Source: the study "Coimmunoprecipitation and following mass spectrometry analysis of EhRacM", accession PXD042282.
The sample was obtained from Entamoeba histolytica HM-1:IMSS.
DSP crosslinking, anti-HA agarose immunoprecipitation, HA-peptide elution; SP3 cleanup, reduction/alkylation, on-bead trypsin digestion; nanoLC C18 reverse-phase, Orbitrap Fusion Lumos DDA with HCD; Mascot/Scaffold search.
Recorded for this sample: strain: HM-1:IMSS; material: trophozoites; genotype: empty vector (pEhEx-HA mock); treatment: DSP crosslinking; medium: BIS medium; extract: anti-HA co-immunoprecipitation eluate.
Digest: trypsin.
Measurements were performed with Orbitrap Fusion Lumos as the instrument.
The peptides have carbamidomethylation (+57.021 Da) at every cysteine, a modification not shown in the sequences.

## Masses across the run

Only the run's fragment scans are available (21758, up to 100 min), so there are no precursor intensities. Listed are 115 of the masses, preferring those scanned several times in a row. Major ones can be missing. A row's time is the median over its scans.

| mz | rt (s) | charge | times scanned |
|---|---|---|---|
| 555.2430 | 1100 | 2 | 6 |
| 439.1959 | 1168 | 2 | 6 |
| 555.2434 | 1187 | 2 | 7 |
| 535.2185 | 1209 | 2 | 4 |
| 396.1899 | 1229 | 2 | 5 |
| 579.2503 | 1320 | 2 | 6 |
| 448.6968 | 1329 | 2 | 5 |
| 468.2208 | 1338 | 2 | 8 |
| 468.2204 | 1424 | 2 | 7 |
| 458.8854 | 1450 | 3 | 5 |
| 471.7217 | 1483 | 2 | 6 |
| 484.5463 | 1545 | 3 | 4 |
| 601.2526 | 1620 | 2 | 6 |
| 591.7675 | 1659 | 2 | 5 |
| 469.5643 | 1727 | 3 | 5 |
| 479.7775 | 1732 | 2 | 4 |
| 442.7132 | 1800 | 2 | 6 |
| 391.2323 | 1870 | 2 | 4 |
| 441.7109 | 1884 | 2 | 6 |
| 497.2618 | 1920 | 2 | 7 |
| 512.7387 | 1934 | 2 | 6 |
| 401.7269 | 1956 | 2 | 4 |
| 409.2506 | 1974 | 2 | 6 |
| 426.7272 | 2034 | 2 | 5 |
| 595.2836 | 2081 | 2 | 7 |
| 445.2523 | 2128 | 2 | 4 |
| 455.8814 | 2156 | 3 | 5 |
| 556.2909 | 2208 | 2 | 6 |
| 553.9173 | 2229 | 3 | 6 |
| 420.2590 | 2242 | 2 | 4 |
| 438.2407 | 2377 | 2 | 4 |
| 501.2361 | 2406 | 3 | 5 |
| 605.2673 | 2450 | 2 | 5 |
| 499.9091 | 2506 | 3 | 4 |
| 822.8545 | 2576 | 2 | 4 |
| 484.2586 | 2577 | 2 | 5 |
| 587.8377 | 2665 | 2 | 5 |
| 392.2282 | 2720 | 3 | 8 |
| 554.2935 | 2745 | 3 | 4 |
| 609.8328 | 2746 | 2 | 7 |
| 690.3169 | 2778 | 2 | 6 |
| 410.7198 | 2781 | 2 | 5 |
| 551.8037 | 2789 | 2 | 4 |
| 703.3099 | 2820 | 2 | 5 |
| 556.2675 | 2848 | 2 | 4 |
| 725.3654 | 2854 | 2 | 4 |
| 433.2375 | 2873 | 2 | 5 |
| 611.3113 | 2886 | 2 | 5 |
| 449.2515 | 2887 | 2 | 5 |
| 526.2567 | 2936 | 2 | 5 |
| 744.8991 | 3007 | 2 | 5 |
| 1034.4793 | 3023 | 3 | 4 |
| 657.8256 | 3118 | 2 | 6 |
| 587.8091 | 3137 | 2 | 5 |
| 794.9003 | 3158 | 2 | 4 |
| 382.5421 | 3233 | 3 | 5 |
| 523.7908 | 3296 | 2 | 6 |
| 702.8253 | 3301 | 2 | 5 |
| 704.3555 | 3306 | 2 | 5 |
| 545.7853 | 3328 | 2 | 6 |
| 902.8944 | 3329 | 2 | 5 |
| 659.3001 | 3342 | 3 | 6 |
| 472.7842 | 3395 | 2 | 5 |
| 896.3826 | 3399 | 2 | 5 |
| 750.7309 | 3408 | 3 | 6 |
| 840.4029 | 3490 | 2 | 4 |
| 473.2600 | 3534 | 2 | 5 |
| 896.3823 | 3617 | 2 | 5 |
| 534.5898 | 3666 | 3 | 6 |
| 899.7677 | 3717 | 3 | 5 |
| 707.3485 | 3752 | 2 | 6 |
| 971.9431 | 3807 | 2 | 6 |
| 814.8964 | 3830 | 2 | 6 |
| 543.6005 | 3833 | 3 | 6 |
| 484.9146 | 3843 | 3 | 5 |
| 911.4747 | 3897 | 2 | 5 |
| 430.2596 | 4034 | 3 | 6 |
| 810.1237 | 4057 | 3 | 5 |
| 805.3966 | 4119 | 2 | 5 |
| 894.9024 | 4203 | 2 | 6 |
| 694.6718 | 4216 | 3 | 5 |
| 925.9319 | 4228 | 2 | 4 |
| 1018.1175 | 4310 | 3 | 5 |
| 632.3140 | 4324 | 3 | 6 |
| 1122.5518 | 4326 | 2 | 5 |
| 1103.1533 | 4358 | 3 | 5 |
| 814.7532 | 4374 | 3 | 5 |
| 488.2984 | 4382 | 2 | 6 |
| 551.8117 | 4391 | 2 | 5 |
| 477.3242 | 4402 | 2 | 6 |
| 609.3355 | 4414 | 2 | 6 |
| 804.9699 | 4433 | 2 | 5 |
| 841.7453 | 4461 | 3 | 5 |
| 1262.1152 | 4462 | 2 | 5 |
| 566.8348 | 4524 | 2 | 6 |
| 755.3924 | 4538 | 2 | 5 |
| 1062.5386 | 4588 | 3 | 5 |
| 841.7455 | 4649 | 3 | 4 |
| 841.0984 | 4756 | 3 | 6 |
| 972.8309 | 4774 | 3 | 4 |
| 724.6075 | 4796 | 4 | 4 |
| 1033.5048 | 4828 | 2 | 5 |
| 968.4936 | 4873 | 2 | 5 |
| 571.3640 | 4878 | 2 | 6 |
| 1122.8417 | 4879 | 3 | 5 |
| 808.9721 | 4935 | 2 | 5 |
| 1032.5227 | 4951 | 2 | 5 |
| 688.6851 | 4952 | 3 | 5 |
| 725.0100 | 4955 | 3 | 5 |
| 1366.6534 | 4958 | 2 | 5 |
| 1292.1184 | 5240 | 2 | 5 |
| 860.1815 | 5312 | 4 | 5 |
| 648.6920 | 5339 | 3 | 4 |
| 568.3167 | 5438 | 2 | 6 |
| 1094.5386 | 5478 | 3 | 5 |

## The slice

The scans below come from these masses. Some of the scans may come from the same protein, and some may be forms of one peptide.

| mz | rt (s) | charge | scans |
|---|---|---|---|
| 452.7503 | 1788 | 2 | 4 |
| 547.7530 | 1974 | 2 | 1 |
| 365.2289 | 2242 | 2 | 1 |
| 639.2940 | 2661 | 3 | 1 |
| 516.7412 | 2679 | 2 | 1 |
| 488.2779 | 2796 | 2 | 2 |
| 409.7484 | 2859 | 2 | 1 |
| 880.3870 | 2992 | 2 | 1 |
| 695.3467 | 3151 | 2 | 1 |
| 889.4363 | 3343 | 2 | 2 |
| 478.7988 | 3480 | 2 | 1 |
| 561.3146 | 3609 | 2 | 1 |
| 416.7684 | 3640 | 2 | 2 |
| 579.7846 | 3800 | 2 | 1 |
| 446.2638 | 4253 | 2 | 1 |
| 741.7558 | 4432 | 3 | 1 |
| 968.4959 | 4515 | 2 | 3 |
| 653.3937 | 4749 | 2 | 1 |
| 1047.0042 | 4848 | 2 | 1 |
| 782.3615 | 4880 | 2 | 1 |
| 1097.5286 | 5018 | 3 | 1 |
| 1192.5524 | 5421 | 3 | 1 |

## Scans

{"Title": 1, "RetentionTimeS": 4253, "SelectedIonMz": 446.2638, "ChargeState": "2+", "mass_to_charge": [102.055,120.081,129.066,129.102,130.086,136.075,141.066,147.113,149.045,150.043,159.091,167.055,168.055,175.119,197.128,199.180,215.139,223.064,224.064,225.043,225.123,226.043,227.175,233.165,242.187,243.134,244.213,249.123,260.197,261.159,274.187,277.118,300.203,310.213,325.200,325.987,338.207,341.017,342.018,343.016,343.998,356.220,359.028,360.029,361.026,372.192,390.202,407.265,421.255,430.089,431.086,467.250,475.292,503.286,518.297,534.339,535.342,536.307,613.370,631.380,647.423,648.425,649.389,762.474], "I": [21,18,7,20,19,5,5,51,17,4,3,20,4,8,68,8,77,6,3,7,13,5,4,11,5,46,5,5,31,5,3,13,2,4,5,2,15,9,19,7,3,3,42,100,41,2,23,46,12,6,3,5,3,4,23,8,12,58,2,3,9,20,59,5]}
Best match: ELLEFLK, probability 99%
Protein: GDP-Man:Man(3)GlcNAc(2)-PP-Dol alpha-1,2-mannosyltransferase (EHI_093950, C4LYI6)
Labelled peaks:
147.113 → y1
260.197 → y2
407.265 → y3
536.307 → y4
649.389 → y5
325.200 → y5^2
762.474 → y6
243.134 → b2
356.220 → b3
129.102 → y1-18
130.086 → y1-17
242.187 → y2-18
518.297 → y4-18
631.380 → y5-18
225.123 → b2-18
338.207 → b3-18
467.250 → b4-18
102.055 → a1
215.139 → a2
199.180 → int LL-28
227.175 → int LL
233.165 → int FL-28
249.123 → int EF-28
261.159 → int FL
277.118 → int EF
372.192 → int LEF-18
390.202 → int LEF
503.286 → int LLEF
120.081 → imm. F

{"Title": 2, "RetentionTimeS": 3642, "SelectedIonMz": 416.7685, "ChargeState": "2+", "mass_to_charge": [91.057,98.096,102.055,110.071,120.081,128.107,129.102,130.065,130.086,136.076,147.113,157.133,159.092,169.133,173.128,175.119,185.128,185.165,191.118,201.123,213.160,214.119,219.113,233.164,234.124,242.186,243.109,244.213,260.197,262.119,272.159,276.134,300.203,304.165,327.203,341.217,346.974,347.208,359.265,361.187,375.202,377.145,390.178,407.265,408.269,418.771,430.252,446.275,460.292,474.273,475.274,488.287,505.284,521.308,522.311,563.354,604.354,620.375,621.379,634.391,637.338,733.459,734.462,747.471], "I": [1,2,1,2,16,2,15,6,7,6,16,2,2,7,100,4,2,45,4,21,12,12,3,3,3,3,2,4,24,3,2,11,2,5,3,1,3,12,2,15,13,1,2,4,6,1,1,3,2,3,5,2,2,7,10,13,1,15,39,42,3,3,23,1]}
Best match: VLVNFIK, probability 99%
Protein: Vacuolar protein sorting 35 (EHI_002990, A0A8U0WP17)
Labelled peaks:
147.113 → y1
260.197 → y2
407.265 → y3
521.308 → y4
620.375 → y5
733.459 → y6
213.160 → b2
129.102 → y1-18
130.086 → y1-17
242.186 → y2-18
185.165 → a2
327.203 → int LVN
361.187 → int VNF
375.202 → int NFI
474.273 → int LVNF
120.081 → imm. F

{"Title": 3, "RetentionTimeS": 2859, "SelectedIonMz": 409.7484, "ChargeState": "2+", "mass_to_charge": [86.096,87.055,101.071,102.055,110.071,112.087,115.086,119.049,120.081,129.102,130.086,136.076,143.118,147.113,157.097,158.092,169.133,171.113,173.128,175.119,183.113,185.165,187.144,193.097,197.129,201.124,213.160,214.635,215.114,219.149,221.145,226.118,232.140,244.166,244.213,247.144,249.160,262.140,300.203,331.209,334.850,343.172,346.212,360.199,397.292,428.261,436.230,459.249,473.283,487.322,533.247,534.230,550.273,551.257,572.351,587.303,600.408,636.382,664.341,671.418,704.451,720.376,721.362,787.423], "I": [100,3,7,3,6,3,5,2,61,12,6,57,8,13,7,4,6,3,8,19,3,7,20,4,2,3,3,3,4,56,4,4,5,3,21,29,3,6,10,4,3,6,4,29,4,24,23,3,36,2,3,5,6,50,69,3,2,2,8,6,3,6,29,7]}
Best match: FVVIGGAR, probability 98%
Protein: GDP-Man:Man(3)GlcNAc(2)-PP-Dol alpha-1,2-mannosyltransferase (EHI_093950, C4LYI6)
Labelled peaks:
175.119 → y1
360.199 → y4
473.283 → y5
572.351 → y6
671.418 → y7
247.144 → b2
346.212 → b3
158.092 → y1-17
343.172 → y4-17
219.149 → a2
143.118 → int IG-28
171.113 → int IG
185.165 → int VI-28
213.160 → int VI
86.096 → imm. L/I
112.087 → imm. R-17
120.081 → imm. F

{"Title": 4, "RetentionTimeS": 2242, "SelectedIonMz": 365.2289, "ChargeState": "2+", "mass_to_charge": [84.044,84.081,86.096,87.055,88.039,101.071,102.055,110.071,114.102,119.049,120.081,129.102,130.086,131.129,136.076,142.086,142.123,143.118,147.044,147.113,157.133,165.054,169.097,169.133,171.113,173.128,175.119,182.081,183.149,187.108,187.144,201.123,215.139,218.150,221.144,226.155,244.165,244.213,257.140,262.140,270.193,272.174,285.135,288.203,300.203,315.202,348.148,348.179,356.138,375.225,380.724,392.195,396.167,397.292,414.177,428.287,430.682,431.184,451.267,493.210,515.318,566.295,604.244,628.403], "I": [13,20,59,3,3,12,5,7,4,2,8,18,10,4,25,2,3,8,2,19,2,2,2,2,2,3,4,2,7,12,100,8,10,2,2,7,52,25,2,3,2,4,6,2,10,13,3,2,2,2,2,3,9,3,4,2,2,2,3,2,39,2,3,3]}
Best match: TISLAPK, probability 99%
Protein: Vacuolar protein sorting 35 (EHI_002990, A0A8U0WP17)
Labelled peaks:
147.113 → y1
244.165 → y2
315.202 → y3
428.287 → y4
515.318 → y5
628.403 → y6
215.139 → b2
129.102 → y1-18
130.086 → y1-17
226.155 → y2-18
187.144 → a2
169.097 → int AP
173.128 → int IS-28
201.123 → int IS
84.081 → imm. K-17
86.096 → imm. L/I

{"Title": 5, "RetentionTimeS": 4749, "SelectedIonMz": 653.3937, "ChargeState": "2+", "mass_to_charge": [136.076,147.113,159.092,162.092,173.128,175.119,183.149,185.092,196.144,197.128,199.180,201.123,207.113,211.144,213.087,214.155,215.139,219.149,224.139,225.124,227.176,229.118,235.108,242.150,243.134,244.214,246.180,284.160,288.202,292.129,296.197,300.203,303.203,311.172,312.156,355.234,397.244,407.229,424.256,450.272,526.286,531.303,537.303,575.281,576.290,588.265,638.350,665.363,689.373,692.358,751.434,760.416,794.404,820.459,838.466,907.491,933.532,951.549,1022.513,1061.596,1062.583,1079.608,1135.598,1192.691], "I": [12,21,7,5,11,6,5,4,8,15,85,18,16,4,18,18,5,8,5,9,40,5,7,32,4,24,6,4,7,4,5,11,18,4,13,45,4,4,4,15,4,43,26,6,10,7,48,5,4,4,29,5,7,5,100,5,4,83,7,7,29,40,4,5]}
Best match: LLQLSLTSFGVK, probability 99%
Protein: Vacuolar protein sorting 35 (EHI_002990, A0A8U0WP17)
Labelled peaks:
147.113 → y1
246.180 → y2
303.203 → y3
450.272 → y4
537.303 → y5
638.350 → y6
751.434 → y7
838.466 → y8
951.549 → y9
1079.608 → y10
1192.691 → y11
227.176 → b2
355.234 → b3
820.459 → y8-18
933.532 → y9-18
1061.596 → y10-18
1062.583 → y10-17
531.303 → y10-18^2
199.180 → a2
173.128 → int LS-28
197.128 → int LT-18
201.123 → int LS
207.113 → int SF-28
214.155 → int LQ-28
215.139 → int LT
235.108 → int SF
242.150 → int LQ
292.129 → int SFG

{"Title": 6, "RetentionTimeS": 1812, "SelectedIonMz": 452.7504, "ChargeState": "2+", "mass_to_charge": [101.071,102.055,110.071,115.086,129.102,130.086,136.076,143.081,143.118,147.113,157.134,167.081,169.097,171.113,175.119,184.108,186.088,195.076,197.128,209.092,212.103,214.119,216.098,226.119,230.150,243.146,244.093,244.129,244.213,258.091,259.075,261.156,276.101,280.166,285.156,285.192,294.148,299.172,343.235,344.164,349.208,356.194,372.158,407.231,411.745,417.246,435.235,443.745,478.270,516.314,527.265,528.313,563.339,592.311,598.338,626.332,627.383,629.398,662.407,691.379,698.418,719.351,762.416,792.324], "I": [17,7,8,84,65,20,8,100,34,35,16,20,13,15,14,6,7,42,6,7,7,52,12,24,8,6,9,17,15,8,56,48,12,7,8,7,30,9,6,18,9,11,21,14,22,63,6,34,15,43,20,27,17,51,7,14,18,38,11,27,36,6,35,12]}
Best match: AAAVNALM(ox)K, probability 99%
Protein: Vacuolar protein sorting 35 (EHI_002990, A0A8U0WP17)
Labelled peaks:
147.113 → y1
294.148 → y2
407.231 → y3
478.270 → y4
592.311 → y5
691.379 → y6
762.416 → y7
143.081 → b2
214.119 → b3
129.102 → y1-18
130.086 → y1-17
230.150 → y2-64
343.235 → y3-64
528.313 → y5-64
627.383 → y6-64
698.418 → y7-64
115.086 → a2
443.745 → prec-18^2
285.156 → int AVN
299.172 → int NAL
356.194 → int AAVN

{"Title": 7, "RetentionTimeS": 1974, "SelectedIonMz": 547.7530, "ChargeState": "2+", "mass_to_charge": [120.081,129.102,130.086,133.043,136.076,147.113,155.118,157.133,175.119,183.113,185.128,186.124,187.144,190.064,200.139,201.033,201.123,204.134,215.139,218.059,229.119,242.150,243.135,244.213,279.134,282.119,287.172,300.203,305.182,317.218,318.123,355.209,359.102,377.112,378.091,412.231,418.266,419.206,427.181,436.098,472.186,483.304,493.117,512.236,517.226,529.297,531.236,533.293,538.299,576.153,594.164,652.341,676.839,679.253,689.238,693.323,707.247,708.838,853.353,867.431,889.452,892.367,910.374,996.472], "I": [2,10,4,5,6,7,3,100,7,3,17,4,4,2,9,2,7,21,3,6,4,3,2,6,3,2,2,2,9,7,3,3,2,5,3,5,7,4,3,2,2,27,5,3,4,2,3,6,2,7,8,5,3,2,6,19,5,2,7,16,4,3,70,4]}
Best match: AIGCCDTIGK, probability 99%
Protein: Vacuolar protein sorting 35 (EHI_002990, A0A8U0WP17)
Labelled peaks:
147.113 → y1
204.134 → y2
317.218 → y3
418.266 → y4
533.293 → y5
693.323 → y6
853.353 → y7
427.181 → y7^2
910.374 → y8
512.236 → y9^2
185.128 → b2
242.150 → b3
129.102 → y1-18
130.086 → y1-17
186.124 → y2-18
892.367 → y8-18
157.133 → a2
187.144 → int TI-28
190.064 → int GC-28
215.139 → int TI
218.059 → int GC
359.102 → int CDT-18
377.112 → int CDT
378.091 → int GCC
436.098 → int CCD
493.117 → int GCCD
133.043 → imm. C(cam)

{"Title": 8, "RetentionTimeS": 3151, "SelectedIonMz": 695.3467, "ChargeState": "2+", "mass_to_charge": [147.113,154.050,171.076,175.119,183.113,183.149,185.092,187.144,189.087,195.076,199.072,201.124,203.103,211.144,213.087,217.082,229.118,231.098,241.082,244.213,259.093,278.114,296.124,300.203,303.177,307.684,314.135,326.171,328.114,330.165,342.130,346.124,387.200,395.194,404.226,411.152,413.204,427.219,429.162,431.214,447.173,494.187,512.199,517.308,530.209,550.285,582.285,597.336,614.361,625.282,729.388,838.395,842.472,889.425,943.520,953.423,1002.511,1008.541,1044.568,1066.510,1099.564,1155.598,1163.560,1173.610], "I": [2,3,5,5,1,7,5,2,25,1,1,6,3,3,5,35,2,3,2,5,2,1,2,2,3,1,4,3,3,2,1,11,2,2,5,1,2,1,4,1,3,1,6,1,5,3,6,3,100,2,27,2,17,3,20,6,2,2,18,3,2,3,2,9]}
Best match: SEETTLDPLTQR, probability 99%
Protein: Vacuolar protein sorting 35 (EHI_002990, A0A8U0WP17)
Labelled peaks:
175.119 → y1
303.177 → y2
404.226 → y3
517.308 → y4
614.361 → y5
729.388 → y6
842.472 → y7
943.520 → y8
1044.568 → y9
1173.610 → y10
217.082 → b2
346.124 → b3
447.173 → b4
387.200 → y3-17
597.336 → y5-17
1155.598 → y10-18
199.072 → b2-18
328.114 → b3-18
429.162 → b4-18
530.209 → b5-18
189.087 → a2
183.149 → int PL-28
185.092 → int DP-28
203.103 → int TT
211.144 → int PL
213.087 → int DP
231.098 → int ET
241.082 → int EE-18
259.093 → int EE
330.165 → int TLD
427.219 → int TLDP
431.214 → int TTLD
Likely co-fragmented peptide: EVPLDSLENTM(ox)K (2+), giving y1 147.113, b2 229.118, b3 326.171, y3 395.194, y7 838.395, y8 953.423, y9 1066.510, y10 1163.560

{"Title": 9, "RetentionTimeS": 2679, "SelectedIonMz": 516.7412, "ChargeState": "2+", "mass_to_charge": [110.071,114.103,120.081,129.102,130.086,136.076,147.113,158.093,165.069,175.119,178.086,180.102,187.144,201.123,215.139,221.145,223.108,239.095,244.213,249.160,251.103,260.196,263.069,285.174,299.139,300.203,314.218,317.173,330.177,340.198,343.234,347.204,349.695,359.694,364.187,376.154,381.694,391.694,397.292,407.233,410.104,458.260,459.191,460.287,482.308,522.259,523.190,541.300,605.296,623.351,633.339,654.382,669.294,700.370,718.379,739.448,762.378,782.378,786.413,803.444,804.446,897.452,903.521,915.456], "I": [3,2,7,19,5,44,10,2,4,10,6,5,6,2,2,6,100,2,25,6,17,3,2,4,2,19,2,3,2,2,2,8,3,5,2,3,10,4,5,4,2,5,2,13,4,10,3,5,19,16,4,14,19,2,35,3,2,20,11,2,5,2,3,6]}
Best match: SYLM(ox)DM(ox)LK, probability 99%
Protein: Vacuolar protein sorting 35 (EHI_002990, A0A8U0WP17)
Labelled peaks:
147.113 → y1
260.196 → y2
407.233 → y3
522.259 → y4
669.294 → y5
782.378 → y6
391.694 → y6^2
251.103 → b2
364.187 → b3
129.102 → y1-18
130.086 → y1-17
343.234 → y3-64
458.260 → y4-64
605.296 → y5-64
718.379 → y6-64
359.694 → y6-64^2
223.108 → a2
263.069 → int M(ox)D
376.154 → int LM(ox)D
410.104 → int M(ox)DM(ox)
523.190 → int LM(ox)DM(ox)
136.076 → imm. Y

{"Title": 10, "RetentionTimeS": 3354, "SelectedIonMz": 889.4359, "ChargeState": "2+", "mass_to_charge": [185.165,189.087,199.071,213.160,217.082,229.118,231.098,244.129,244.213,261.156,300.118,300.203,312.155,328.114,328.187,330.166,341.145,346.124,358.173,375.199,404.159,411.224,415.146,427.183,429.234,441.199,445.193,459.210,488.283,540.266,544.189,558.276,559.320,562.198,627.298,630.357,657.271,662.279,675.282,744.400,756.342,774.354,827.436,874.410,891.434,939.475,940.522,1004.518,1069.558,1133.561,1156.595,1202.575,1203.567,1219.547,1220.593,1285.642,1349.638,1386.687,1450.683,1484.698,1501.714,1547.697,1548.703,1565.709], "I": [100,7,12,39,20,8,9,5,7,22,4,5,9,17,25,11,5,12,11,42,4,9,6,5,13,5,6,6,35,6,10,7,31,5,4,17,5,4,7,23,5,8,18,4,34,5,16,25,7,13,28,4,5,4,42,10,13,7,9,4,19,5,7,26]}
Best match: VIDTESEIM(ox)NAALNNK, probability 99%
Protein: Vacuolar protein sorting 35 (EHI_002990, A0A8U0WP17)
Labelled peaks:
261.156 → y2
375.199 → y3
488.283 → y4
559.320 → y5
630.357 → y6
744.400 → y7
891.434 → y8
1004.518 → y9
1133.561 → y10
1220.593 → y11
1349.638 → y12
1450.683 → y13
1565.709 → y14
213.160 → b2
328.187 → b3
429.234 → b4
558.276 → b5
774.354 → b7
1219.547 → b11
244.129 → y2-17
358.173 → y3-17
827.436 → y8-64
874.410 → y8-17
940.522 → y9-64
1069.558 → y10-64
1156.595 → y11-64
1202.575 → y11-18
1203.567 → y11-17
1285.642 → y12-64
1386.687 → y13-64
1501.714 → y14-64
1547.697 → y14-18
411.224 → b4-18
540.266 → b5-18
627.298 → b6-18
756.342 → b7-18
185.165 → a2
189.087 → int DT-28
199.071 → int DT-18
217.082 → int DT
229.118 → int ID
231.098 → int TE
312.155 → int IDT-18
328.114 → int DTE-18
330.166 → int IDT
346.124 → int DTE
404.159 → int M(ox)NAA
459.210 → int IDTE
1548.703 → y14-18 13C

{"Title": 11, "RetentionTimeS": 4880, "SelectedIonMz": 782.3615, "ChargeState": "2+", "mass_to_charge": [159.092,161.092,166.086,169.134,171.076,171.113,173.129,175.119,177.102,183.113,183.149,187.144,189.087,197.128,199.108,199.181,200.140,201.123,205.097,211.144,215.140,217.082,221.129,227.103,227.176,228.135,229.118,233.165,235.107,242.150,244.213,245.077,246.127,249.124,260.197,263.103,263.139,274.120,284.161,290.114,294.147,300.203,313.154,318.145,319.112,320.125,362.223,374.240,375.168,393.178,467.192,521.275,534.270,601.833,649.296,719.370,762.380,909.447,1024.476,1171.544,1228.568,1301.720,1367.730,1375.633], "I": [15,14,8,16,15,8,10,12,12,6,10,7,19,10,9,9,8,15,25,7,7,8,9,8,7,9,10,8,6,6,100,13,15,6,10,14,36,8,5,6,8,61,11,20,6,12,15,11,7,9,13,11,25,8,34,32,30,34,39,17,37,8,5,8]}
Best match: STFGFDFLDCNIK, probability 99%
Protein: GDP-Man:Man(3)GlcNAc(2)-PP-Dol alpha-1,2-mannosyltransferase (EHI_093950, C4LYI6)
Labelled peaks:
260.197 → y2
374.240 → y3
534.270 → y4
649.296 → y5
762.380 → y6
909.447 → y7
1024.476 → y8
1171.544 → y9
1228.568 → y10
1375.633 → y11
189.087 → b2
393.178 → b4
171.076 → b2-18
318.145 → b3-18
375.168 → b4-18
161.092 → a2
320.125 → int GFD
467.192 → int FGFD

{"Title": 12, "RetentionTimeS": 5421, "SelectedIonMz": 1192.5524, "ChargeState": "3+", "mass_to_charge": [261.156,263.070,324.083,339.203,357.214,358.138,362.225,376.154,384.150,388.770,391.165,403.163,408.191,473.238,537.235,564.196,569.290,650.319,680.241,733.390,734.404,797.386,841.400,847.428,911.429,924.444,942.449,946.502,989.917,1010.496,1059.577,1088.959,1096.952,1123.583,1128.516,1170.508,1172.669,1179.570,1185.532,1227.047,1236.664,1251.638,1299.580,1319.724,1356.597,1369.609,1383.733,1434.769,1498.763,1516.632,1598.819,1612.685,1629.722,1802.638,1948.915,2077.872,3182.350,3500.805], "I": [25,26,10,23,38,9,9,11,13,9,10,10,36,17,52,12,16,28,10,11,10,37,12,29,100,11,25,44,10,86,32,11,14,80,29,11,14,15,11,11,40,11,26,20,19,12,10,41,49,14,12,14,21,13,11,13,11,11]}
Best match: DKLPDGNTTGEGNGCLM(ox)DSVDFLLVNFIEM(ox)NK, probability 99%
Protein: Vacuolar protein sorting 35 (EHI_002990, A0A8U0WP17)
Labelled peaks:
261.156 → y2
408.191 → y3
537.235 → y4
650.319 → y5
797.386 → y6
911.429 → y7
1010.496 → y8
1123.583 → y9
1236.664 → y10
1383.733 → y11
1498.763 → y12
357.214 → b3
569.290 → b5
841.400 → b8
942.449 → b9
1128.516 → b11
1185.532 → b12
1299.580 → b13
1356.597 → b14
1516.632 → b15
1629.722 → b16
989.917 → b19^2
2077.872 → b20
1096.952 → b21^2
1227.047 → b23^2
391.165 → y3-17
473.238 → y4-64
733.390 → y6-64
847.428 → y7-64
946.502 → y8-64
1059.577 → y9-64
1172.669 → y10-64
1434.769 → y12-64
339.203 → b3-18
924.444 → b9-18
1612.685 → b16-17
263.070 → int M(ox)D
358.138 → int GEGN
376.154 → int LM(ox)D
384.150 → int PDGN

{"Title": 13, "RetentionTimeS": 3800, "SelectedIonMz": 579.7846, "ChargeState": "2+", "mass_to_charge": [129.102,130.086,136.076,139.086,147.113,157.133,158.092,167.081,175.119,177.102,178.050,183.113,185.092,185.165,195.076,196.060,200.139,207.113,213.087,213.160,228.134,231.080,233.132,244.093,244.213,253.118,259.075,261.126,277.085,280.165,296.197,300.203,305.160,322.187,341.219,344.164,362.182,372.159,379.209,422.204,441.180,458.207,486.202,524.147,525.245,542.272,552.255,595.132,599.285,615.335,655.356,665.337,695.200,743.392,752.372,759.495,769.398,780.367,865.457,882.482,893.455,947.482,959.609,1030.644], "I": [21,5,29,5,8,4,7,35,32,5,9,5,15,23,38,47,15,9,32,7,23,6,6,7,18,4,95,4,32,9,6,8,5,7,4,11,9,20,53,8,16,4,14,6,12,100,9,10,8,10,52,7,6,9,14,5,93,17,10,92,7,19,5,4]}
Best match: EM(ox)LNIYGFR, probability 99%
Protein: Vacuolar protein sorting 35 (EHI_002990, A0A8U0WP17)
Labelled peaks:
175.119 → y1
322.187 → y2
379.209 → y3
542.272 → y4
655.356 → y5
769.398 → y6
882.482 → y7
277.085 → b2
780.367 → b6
158.092 → y1-17
305.160 → y2-17
362.182 → y3-17
525.245 → y4-17
752.372 → y6-17
865.457 → y7-17
213.087 → b2-64
259.075 → b2-18
372.159 → b3-18
486.202 → b4-18
599.285 → b5-18
200.139 → int LN-28
228.134 → int LN
233.132 → int M(ox)L-28
261.126 → int M(ox)L
341.219 → int LNI
136.076 → imm. Y

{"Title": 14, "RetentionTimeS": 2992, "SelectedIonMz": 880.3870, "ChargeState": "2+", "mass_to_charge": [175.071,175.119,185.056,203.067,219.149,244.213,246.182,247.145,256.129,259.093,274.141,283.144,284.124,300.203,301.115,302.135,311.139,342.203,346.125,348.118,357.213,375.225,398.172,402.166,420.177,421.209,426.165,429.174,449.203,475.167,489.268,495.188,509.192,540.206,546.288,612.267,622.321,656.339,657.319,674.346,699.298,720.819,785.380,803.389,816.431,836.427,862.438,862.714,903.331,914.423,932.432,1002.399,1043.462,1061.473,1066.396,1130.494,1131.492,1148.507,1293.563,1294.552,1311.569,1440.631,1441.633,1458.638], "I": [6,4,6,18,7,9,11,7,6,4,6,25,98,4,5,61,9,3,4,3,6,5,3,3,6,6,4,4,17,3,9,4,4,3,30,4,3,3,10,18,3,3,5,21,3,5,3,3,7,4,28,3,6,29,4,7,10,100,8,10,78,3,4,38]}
Best match: DSVFYSEEEQGNEVK, probability 99%
Protein: Vacuolar protein sorting 35 (EHI_002990, A0A8U0WP17)
Labelled peaks:
246.182 → y2
375.225 → y3
489.268 → y4
546.288 → y5
674.346 → y6
803.389 → y7
932.432 → y8
1061.473 → y9
1148.507 → y10
1311.569 → y11
1458.638 → y12
203.067 → b2
302.135 → b3
449.203 → b4
612.267 → b5
699.298 → b6
357.213 → y3-18
656.339 → y6-18
657.319 → y6-17
785.380 → y7-18
914.423 → y8-18
1043.462 → y9-18
1130.494 → y10-18
1293.563 → y11-18
1294.552 → y11-17
1440.631 → y12-18
720.819 → y12-18^2
185.056 → b2-18
284.124 → b3-18
175.071 → a2
274.141 → a3
421.209 → a4
219.149 → int VF-28
247.145 → int VF
259.093 → int EE
283.144 → int FY-28
301.115 → int GNE
311.139 → int FY
346.125 → int SEE
398.172 → int FYS
429.174 → int EQGN
475.167 → int SEEE
509.192 → int YSEE
1441.633 → y12-18 13C

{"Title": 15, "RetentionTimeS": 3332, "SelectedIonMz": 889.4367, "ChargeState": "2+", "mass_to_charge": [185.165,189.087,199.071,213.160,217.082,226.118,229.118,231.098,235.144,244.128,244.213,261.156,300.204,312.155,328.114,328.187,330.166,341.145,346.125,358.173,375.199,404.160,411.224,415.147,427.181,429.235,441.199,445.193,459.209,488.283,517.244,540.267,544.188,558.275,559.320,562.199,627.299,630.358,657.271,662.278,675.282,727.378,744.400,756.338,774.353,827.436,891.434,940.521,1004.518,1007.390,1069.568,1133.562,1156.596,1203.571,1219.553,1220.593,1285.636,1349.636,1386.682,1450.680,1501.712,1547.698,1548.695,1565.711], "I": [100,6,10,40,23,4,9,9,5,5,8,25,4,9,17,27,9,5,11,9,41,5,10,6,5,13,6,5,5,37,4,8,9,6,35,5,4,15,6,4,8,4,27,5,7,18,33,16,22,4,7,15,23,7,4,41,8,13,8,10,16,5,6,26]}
Same precursor as scan 10 and at about the same time. The peaks in common include scan 10's y7, y8, y9, y10, y11, y12, y13 and y14.
Best match: VIDTESEIM(ox)NAALNNK, probability 99%
Protein: Vacuolar protein sorting 35 (EHI_002990, A0A8U0WP17)
Labelled peaks:
261.156 → y2
375.199 → y3
488.283 → y4
559.320 → y5
630.358 → y6
744.400 → y7
891.434 → y8
1004.518 → y9
1133.562 → y10
1220.593 → y11
1349.636 → y12
1450.680 → y13
1565.711 → y14
213.160 → b2
328.187 → b3
429.235 → b4
558.275 → b5
774.353 → b7
1219.553 → b11
244.128 → y2-17
358.173 → y3-17
727.378 → y7-17
827.436 → y8-64
940.521 → y9-64
1069.568 → y10-64
1156.596 → y11-64
1203.571 → y11-17
1285.636 → y12-64
1386.682 → y13-64
1501.712 → y14-64
1547.698 → y14-18
1548.695 → y14-17
411.224 → b4-18
540.267 → b5-18
627.299 → b6-18
756.338 → b7-18
185.165 → a2
189.087 → int DT-28
199.071 → int DT-18
217.082 → int DT
229.118 → int ID
231.098 → int TE
312.155 → int IDT-18
328.114 → int DTE-18
330.166 → int IDT
346.125 → int DTE
404.160 → int M(ox)NAA
459.209 → int IDTE

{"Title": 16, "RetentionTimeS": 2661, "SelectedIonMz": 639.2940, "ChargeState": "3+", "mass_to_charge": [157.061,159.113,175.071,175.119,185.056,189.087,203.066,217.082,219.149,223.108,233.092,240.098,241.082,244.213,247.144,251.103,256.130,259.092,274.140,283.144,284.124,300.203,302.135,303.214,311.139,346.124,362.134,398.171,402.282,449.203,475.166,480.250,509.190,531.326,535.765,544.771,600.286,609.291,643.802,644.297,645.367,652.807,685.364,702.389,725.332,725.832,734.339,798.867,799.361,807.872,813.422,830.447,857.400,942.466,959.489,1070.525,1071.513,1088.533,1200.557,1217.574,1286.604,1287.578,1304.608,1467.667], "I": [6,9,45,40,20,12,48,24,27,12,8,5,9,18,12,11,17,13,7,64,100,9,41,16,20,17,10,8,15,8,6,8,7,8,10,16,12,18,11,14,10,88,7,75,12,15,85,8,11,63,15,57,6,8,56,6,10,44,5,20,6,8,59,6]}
Compared with scan 14, this peptide measures about 156.10 Da heavier. Recurring here: that scan's b2, b3 and b4. Moved by the same mass: scan 14's y2 to 402.282 (y3 here), y3 to 531.326 (y4 here), y4 to 645.367 (y5 here), y5 to 702.389 (y6 here), y6 to 830.447 (y7 here).
Best match: DSVFYSEEEQGNEVKR, probability 99%
Protein: Vacuolar protein sorting 35 (EHI_002990, A0A8U0WP17)
Labelled peaks:
175.119 → y1
303.214 → y2
402.282 → y3
531.326 → y4
645.367 → y5
702.389 → y6
830.447 → y7
959.489 → y8
480.250 → y8^2
1088.533 → y9
544.771 → y9^2
1217.574 → y10
609.291 → y10^2
1304.608 → y11
652.807 → y11^2
1467.667 → y12
734.339 → y12^2
807.872 → y13^2
857.400 → y14^2
203.066 → b2
302.135 → b3
449.203 → b4
685.364 → y6-17
813.422 → y7-17
942.466 → y8-17
1070.525 → y9-18
1071.513 → y9-17
535.765 → y9-18^2
1200.557 → y10-17
600.286 → y10-18^2
1286.604 → y11-18
1287.578 → y11-17
643.802 → y11-18^2
644.297 → y11-17^2
725.332 → y12-18^2
725.832 → y12-17^2
798.867 → y13-18^2
799.361 → y13-17^2
185.056 → b2-18
284.124 → b3-18
175.071 → a2
274.140 → a3
189.087 → int SE-28
217.082 → int SE
219.149 → int VF-28
223.108 → int YS-28
233.092 → int YS-18
241.082 → int EE-18
247.144 → int VF
251.103 → int YS
259.092 → int EE
283.144 → int FY-28
311.139 → int FY
346.124 → int SEE
398.171 → int FYS
475.166 → int SEEE
509.190 → int YSEE

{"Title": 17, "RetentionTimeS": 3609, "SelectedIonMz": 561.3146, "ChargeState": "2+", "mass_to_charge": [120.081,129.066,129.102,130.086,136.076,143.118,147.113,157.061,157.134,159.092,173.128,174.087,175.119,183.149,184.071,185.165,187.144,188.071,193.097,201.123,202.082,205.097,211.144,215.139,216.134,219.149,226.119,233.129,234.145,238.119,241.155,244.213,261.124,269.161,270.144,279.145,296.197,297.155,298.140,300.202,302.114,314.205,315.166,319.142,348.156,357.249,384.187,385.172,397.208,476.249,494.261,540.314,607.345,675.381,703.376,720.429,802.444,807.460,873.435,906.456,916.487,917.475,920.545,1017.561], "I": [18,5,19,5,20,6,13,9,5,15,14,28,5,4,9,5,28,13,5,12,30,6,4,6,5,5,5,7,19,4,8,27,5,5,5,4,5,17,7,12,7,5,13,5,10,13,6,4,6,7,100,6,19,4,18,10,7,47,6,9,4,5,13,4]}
Best match: NSISLLPYSK, probability 99%
Protein: Vacuolar protein sorting 35 (EHI_002990, A0A8U0WP17)
Labelled peaks:
147.113 → y1
234.145 → y2
397.208 → y3
494.261 → y4
607.345 → y5
720.429 → y6
807.460 → y7
920.545 → y8
202.082 → b2
315.166 → b3
129.102 → y1-18
130.086 → y1-17
216.134 → y2-18
476.249 → y4-18
184.071 → b2-18
297.155 → b3-18
298.140 → b3-17
384.187 → b4-18
385.172 → b4-17
174.087 → a2
173.128 → int SI-28
183.149 → int LP-28
201.123 → int SI
211.144 → int LP
233.129 → int PY-28
261.124 → int PY
296.197 → int ISL-18
314.205 → int ISL
348.156 → int PYS
136.076 → imm. Y

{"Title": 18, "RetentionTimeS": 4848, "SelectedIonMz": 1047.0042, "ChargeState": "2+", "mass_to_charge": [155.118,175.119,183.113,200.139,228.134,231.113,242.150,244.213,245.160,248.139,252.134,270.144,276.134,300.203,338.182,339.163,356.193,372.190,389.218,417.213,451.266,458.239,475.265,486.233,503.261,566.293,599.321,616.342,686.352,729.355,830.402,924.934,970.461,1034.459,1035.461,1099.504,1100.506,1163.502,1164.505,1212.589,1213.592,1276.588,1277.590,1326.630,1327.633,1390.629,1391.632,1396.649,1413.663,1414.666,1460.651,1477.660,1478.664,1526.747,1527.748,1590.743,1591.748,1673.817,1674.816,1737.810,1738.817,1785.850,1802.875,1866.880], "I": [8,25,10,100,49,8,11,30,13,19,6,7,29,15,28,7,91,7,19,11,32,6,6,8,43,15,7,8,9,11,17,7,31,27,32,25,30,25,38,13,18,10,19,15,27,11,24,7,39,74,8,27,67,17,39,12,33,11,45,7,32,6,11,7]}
Best match: NIQFLSNLEGM(ox)TYDIYR, probability 99%
Protein: Vacuolar protein sorting 35 (EHI_002990, A0A8U0WP17)
Labelled peaks:
175.119 → y1
338.182 → y2
451.266 → y3
566.293 → y4
729.355 → y5
830.402 → y6
1034.459 → y8
1163.502 → y9
1276.588 → y10
1390.629 → y11
1477.660 → y12
1590.743 → y13
1737.810 → y14
228.134 → b2
356.193 → b3
503.261 → b4
616.342 → b5
970.461 → y8-64
1099.504 → y9-64
1212.589 → y10-64
1326.630 → y11-64
1413.663 → y12-64
1526.747 → y13-64
1673.817 → y14-64
924.934 → y15-17^2
339.163 → b3-17
486.233 → b4-17
599.321 → b5-17
686.352 → b6-17
200.139 → a2
475.265 → a4
242.150 → int IQ
248.139 → int QF-28
276.134 → int QF
389.218 → int IQF
1035.461 → y8 13C
1100.506 → y9-64 13C
1213.592 → y10-64 13C

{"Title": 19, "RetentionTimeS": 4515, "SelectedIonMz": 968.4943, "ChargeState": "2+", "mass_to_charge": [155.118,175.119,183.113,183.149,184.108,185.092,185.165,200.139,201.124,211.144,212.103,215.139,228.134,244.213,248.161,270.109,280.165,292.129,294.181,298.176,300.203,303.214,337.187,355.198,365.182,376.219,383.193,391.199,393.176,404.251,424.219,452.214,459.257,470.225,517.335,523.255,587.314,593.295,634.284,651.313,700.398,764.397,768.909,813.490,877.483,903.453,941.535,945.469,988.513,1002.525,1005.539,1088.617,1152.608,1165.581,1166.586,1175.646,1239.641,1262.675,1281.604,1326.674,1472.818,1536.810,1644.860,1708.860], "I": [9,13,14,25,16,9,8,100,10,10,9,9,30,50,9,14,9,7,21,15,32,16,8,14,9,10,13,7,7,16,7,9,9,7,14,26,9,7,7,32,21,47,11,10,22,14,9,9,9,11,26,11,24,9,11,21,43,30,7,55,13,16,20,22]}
Best match: not identified

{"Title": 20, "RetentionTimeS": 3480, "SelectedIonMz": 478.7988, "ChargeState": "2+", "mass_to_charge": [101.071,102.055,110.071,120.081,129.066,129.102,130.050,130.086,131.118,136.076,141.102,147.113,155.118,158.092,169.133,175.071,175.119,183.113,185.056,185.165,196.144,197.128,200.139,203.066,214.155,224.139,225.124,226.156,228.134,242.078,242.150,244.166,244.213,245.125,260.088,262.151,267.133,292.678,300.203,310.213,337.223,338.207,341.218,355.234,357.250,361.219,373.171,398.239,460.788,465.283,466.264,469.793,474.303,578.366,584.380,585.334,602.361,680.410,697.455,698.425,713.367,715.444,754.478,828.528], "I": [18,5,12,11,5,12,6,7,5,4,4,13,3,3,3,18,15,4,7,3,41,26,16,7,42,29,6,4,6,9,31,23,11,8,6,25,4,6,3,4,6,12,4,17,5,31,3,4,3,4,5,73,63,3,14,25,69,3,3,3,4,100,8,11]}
Best match: QLLQLVSR, probability 99%
Protein: Vacuolar protein sorting 35 (EHI_002990, A0A8U0WP17)
Labelled peaks:
175.119 → y1
262.151 → y2
361.219 → y3
474.303 → y4
602.361 → y5
715.444 → y6
828.528 → y7
242.150 → b2
355.234 → b3
158.092 → y1-17
245.125 → y2-17
585.334 → y5-17
292.678 → y5-18^2
698.425 → y6-17
224.139 → b2-18
225.124 → b2-17
337.223 → b3-18
338.207 → b3-17
465.283 → b4-18
466.264 → b4-17
578.366 → b5-18
101.071 → a1
214.155 → a2
469.793 → prec-18^2
341.218 → int QLV
Likely co-fragmented peptide: DSGLINLPK (2+), giving y1 147.113, b2 203.066, y2 244.166, b3 260.088, y3 357.250, b4 373.171, y5 584.380, y6 697.455, y7 754.478

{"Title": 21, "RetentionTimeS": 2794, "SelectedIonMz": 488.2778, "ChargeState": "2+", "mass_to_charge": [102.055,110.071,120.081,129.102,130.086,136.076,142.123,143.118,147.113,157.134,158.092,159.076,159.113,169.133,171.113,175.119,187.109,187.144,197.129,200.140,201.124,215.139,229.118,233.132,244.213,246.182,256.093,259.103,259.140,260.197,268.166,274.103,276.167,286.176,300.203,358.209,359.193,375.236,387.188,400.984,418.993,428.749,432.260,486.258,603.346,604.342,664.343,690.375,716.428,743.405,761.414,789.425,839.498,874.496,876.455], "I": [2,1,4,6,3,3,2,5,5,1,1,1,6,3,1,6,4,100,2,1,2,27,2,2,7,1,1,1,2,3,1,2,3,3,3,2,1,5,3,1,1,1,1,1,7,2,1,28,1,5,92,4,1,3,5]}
Best match: TLASDIVTR, probability 99%
Protein: Vacuolar protein sorting 35 (EHI_002990, A0A8U0WP17)
Labelled peaks:
175.119 → y1
276.167 → y2
375.236 → y3
603.346 → y5
690.375 → y6
761.414 → y7
874.496 → y8
215.139 → b2
286.176 → b3
158.092 → y1-17
259.140 → y2-17
358.209 → y3-17
743.405 → y7-18
428.749 → y8-18^2
197.129 → b2-18
268.166 → b3-18
187.144 → a2
159.076 → int AS
201.124 → int VT
229.118 → int DI
256.093 → int ASD-18
274.103 → int ASD
387.188 → int LASD

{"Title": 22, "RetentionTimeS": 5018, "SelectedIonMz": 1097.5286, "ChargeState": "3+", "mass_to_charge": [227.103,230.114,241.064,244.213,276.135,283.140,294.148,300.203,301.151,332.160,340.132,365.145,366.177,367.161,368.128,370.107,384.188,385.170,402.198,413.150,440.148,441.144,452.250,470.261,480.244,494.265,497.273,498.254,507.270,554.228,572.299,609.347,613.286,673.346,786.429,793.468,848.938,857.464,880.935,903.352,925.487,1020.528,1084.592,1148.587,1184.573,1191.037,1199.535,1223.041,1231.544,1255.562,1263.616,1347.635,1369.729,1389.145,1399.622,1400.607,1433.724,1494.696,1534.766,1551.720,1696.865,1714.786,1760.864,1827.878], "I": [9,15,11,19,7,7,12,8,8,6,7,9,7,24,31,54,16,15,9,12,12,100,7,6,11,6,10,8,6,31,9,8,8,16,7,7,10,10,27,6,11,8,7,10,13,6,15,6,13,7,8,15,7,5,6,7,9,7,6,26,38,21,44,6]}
Best match: QTATIYEM(ox)VSNYLPETGLDQYAITHLM(ox)R, probability 90%
Protein: Vacuolar protein sorting 35 (EHI_002990, A0A8U0WP17)
Labelled peaks:
572.299 → y4
673.346 → y5
786.429 → y6
857.464 → y7
1020.528 → y8
1148.587 → y9
1263.616 → y10
1433.724 → y12
1534.766 → y13
1760.864 → y15
880.935 → y15^2
230.114 → b2
301.151 → b3
402.198 → b4
609.347 → y5-64
793.468 → y7-64
1084.592 → y9-64
1369.729 → y12-64
1696.865 → y15-64
848.938 → y15-64^2
283.140 → b3-18
384.188 → b4-18
385.170 → b4-17
497.273 → b5-18
498.254 → b5-17
1399.622 → b12-18
1400.607 → b12-17
365.145 → int SNY
440.148 → int YEM(ox)
613.286 → int PETGLD

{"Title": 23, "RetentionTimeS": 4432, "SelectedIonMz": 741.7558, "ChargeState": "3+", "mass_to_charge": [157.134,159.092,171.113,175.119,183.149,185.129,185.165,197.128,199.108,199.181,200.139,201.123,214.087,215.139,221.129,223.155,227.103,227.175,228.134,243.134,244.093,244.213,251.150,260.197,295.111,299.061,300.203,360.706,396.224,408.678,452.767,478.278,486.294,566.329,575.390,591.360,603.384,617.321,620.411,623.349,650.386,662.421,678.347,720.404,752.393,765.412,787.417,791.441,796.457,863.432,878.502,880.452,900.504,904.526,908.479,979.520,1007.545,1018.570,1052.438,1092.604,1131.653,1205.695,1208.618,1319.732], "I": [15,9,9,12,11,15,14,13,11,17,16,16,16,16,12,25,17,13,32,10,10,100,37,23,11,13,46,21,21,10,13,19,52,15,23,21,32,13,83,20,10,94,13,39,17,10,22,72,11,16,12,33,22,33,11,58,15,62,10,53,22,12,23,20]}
Best match: HLVQIEAINILVQEHPEIK, probability 99%
Protein: GDP-Man:Man(3)GlcNAc(2)-PP-Dol alpha-1,2-mannosyltransferase (EHI_093950, C4LYI6)
Labelled peaks:
260.197 → y2
486.294 → y4
623.349 → y5
752.393 → y6
880.452 → y7
979.520 → y8
1092.604 → y9
1205.695 → y10
1319.732 → y11
251.150 → b2
478.278 → b4
591.360 → b5
720.404 → b6
360.706 → b6^2
791.441 → b7
396.224 → b7^2
904.526 → b8
452.767 → b8^2
1018.570 → b9
1131.653 → b10
566.329 → b10^2
863.432 → y7-17
223.155 → a2
157.134 → int AI-28
185.129 → int AI
199.108 → int PE-28
199.181 → int IL-28
200.139 → int VQ-28
215.139 → int IE-28
227.103 → int PE
227.175 → int IL
228.134 → int VQ
243.134 → int IE

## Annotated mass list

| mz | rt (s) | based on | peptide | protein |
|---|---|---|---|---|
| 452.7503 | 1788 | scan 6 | AAAVNALM(ox)K | Vacuolar protein sorting 35 (A0A8U0WP17) |
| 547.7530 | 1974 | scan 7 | AIGCCDTIGK | Vacuolar protein sorting 35 (A0A8U0WP17) |
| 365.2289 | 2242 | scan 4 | TISLAPK | Vacuolar protein sorting 35 (A0A8U0WP17) |
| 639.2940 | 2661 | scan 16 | DSVFYSEEEQGNEVKR | Vacuolar protein sorting 35 (A0A8U0WP17) |
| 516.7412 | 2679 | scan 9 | SYLM(ox)DM(ox)LK | Vacuolar protein sorting 35 (A0A8U0WP17) |
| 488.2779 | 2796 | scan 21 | TLASDIVTR | Vacuolar protein sorting 35 (A0A8U0WP17) |
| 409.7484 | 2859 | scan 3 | FVVIGGAR | GDP-Man:Man(3)GlcNAc(2)-PP-Dol alpha-1,2-mannosyltransferase (C4LYI6) |
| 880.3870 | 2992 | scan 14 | DSVFYSEEEQGNEVK | Vacuolar protein sorting 35 (A0A8U0WP17) |
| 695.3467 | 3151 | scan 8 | SEETTLDPLTQR | Vacuolar protein sorting 35 (A0A8U0WP17) |
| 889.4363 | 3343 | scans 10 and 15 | VIDTESEIM(ox)NAALNNK | Vacuolar protein sorting 35 (A0A8U0WP17) |
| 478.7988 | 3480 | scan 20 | QLLQLVSR | Vacuolar protein sorting 35 (A0A8U0WP17) |
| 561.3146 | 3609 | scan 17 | NSISLLPYSK | Vacuolar protein sorting 35 (A0A8U0WP17) |
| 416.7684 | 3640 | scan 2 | VLVNFIK | Vacuolar protein sorting 35 (A0A8U0WP17) |
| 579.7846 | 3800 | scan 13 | EM(ox)LNIYGFR | Vacuolar protein sorting 35 (A0A8U0WP17) |
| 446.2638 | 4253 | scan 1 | ELLEFLK | GDP-Man:Man(3)GlcNAc(2)-PP-Dol alpha-1,2-mannosyltransferase (C4LYI6) |
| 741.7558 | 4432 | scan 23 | HLVQIEAINILVQEHPEIK | GDP-Man:Man(3)GlcNAc(2)-PP-Dol alpha-1,2-mannosyltransferase (C4LYI6) |
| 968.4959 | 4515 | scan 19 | unknown | - |
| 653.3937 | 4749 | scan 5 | LLQLSLTSFGVK | Vacuolar protein sorting 35 (A0A8U0WP17) |
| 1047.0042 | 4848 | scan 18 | NIQFLSNLEGM(ox)TYDIYR | Vacuolar protein sorting 35 (A0A8U0WP17) |
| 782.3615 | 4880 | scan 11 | STFGFDFLDCNIK | GDP-Man:Man(3)GlcNAc(2)-PP-Dol alpha-1,2-mannosyltransferase (C4LYI6) |
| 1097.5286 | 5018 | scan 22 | QTATIYEM(ox)VSNYLPETGLDQYAITHLM(ox)R | Vacuolar protein sorting 35 (A0A8U0WP17) |
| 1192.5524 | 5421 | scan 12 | DKLPDGNTTGEGNGCLM(ox)DSVDFLLVNFIEM(ox)NK | Vacuolar protein sorting 35 (A0A8U0WP17) |

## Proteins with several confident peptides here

- Scans 1, 3, 11 and 23: 4 peptides of GDP-Man:Man(3)GlcNAc(2)-PP-Dol alpha-1,2-mannosyltransferase (EHI_093950, C4LYI6). These scans cover residues 83-95, 274-292, 297-304 and 439-445 of its 445 residues.
- Scans 2, 4, 5, 6, 7, 8, 9, 10, 12, 13, 14, 15, 16, 17, 18, 20, 21 and 22: 17 peptides of Vacuolar protein sorting 35 (EHI_002990, A0A8U0WP17). These scans cover residues 7-22, 26-41, 46-55, 59-65, 125-133, 153-192, 213-237, 303-321, 371-429 and 432-440 of its 757 residues.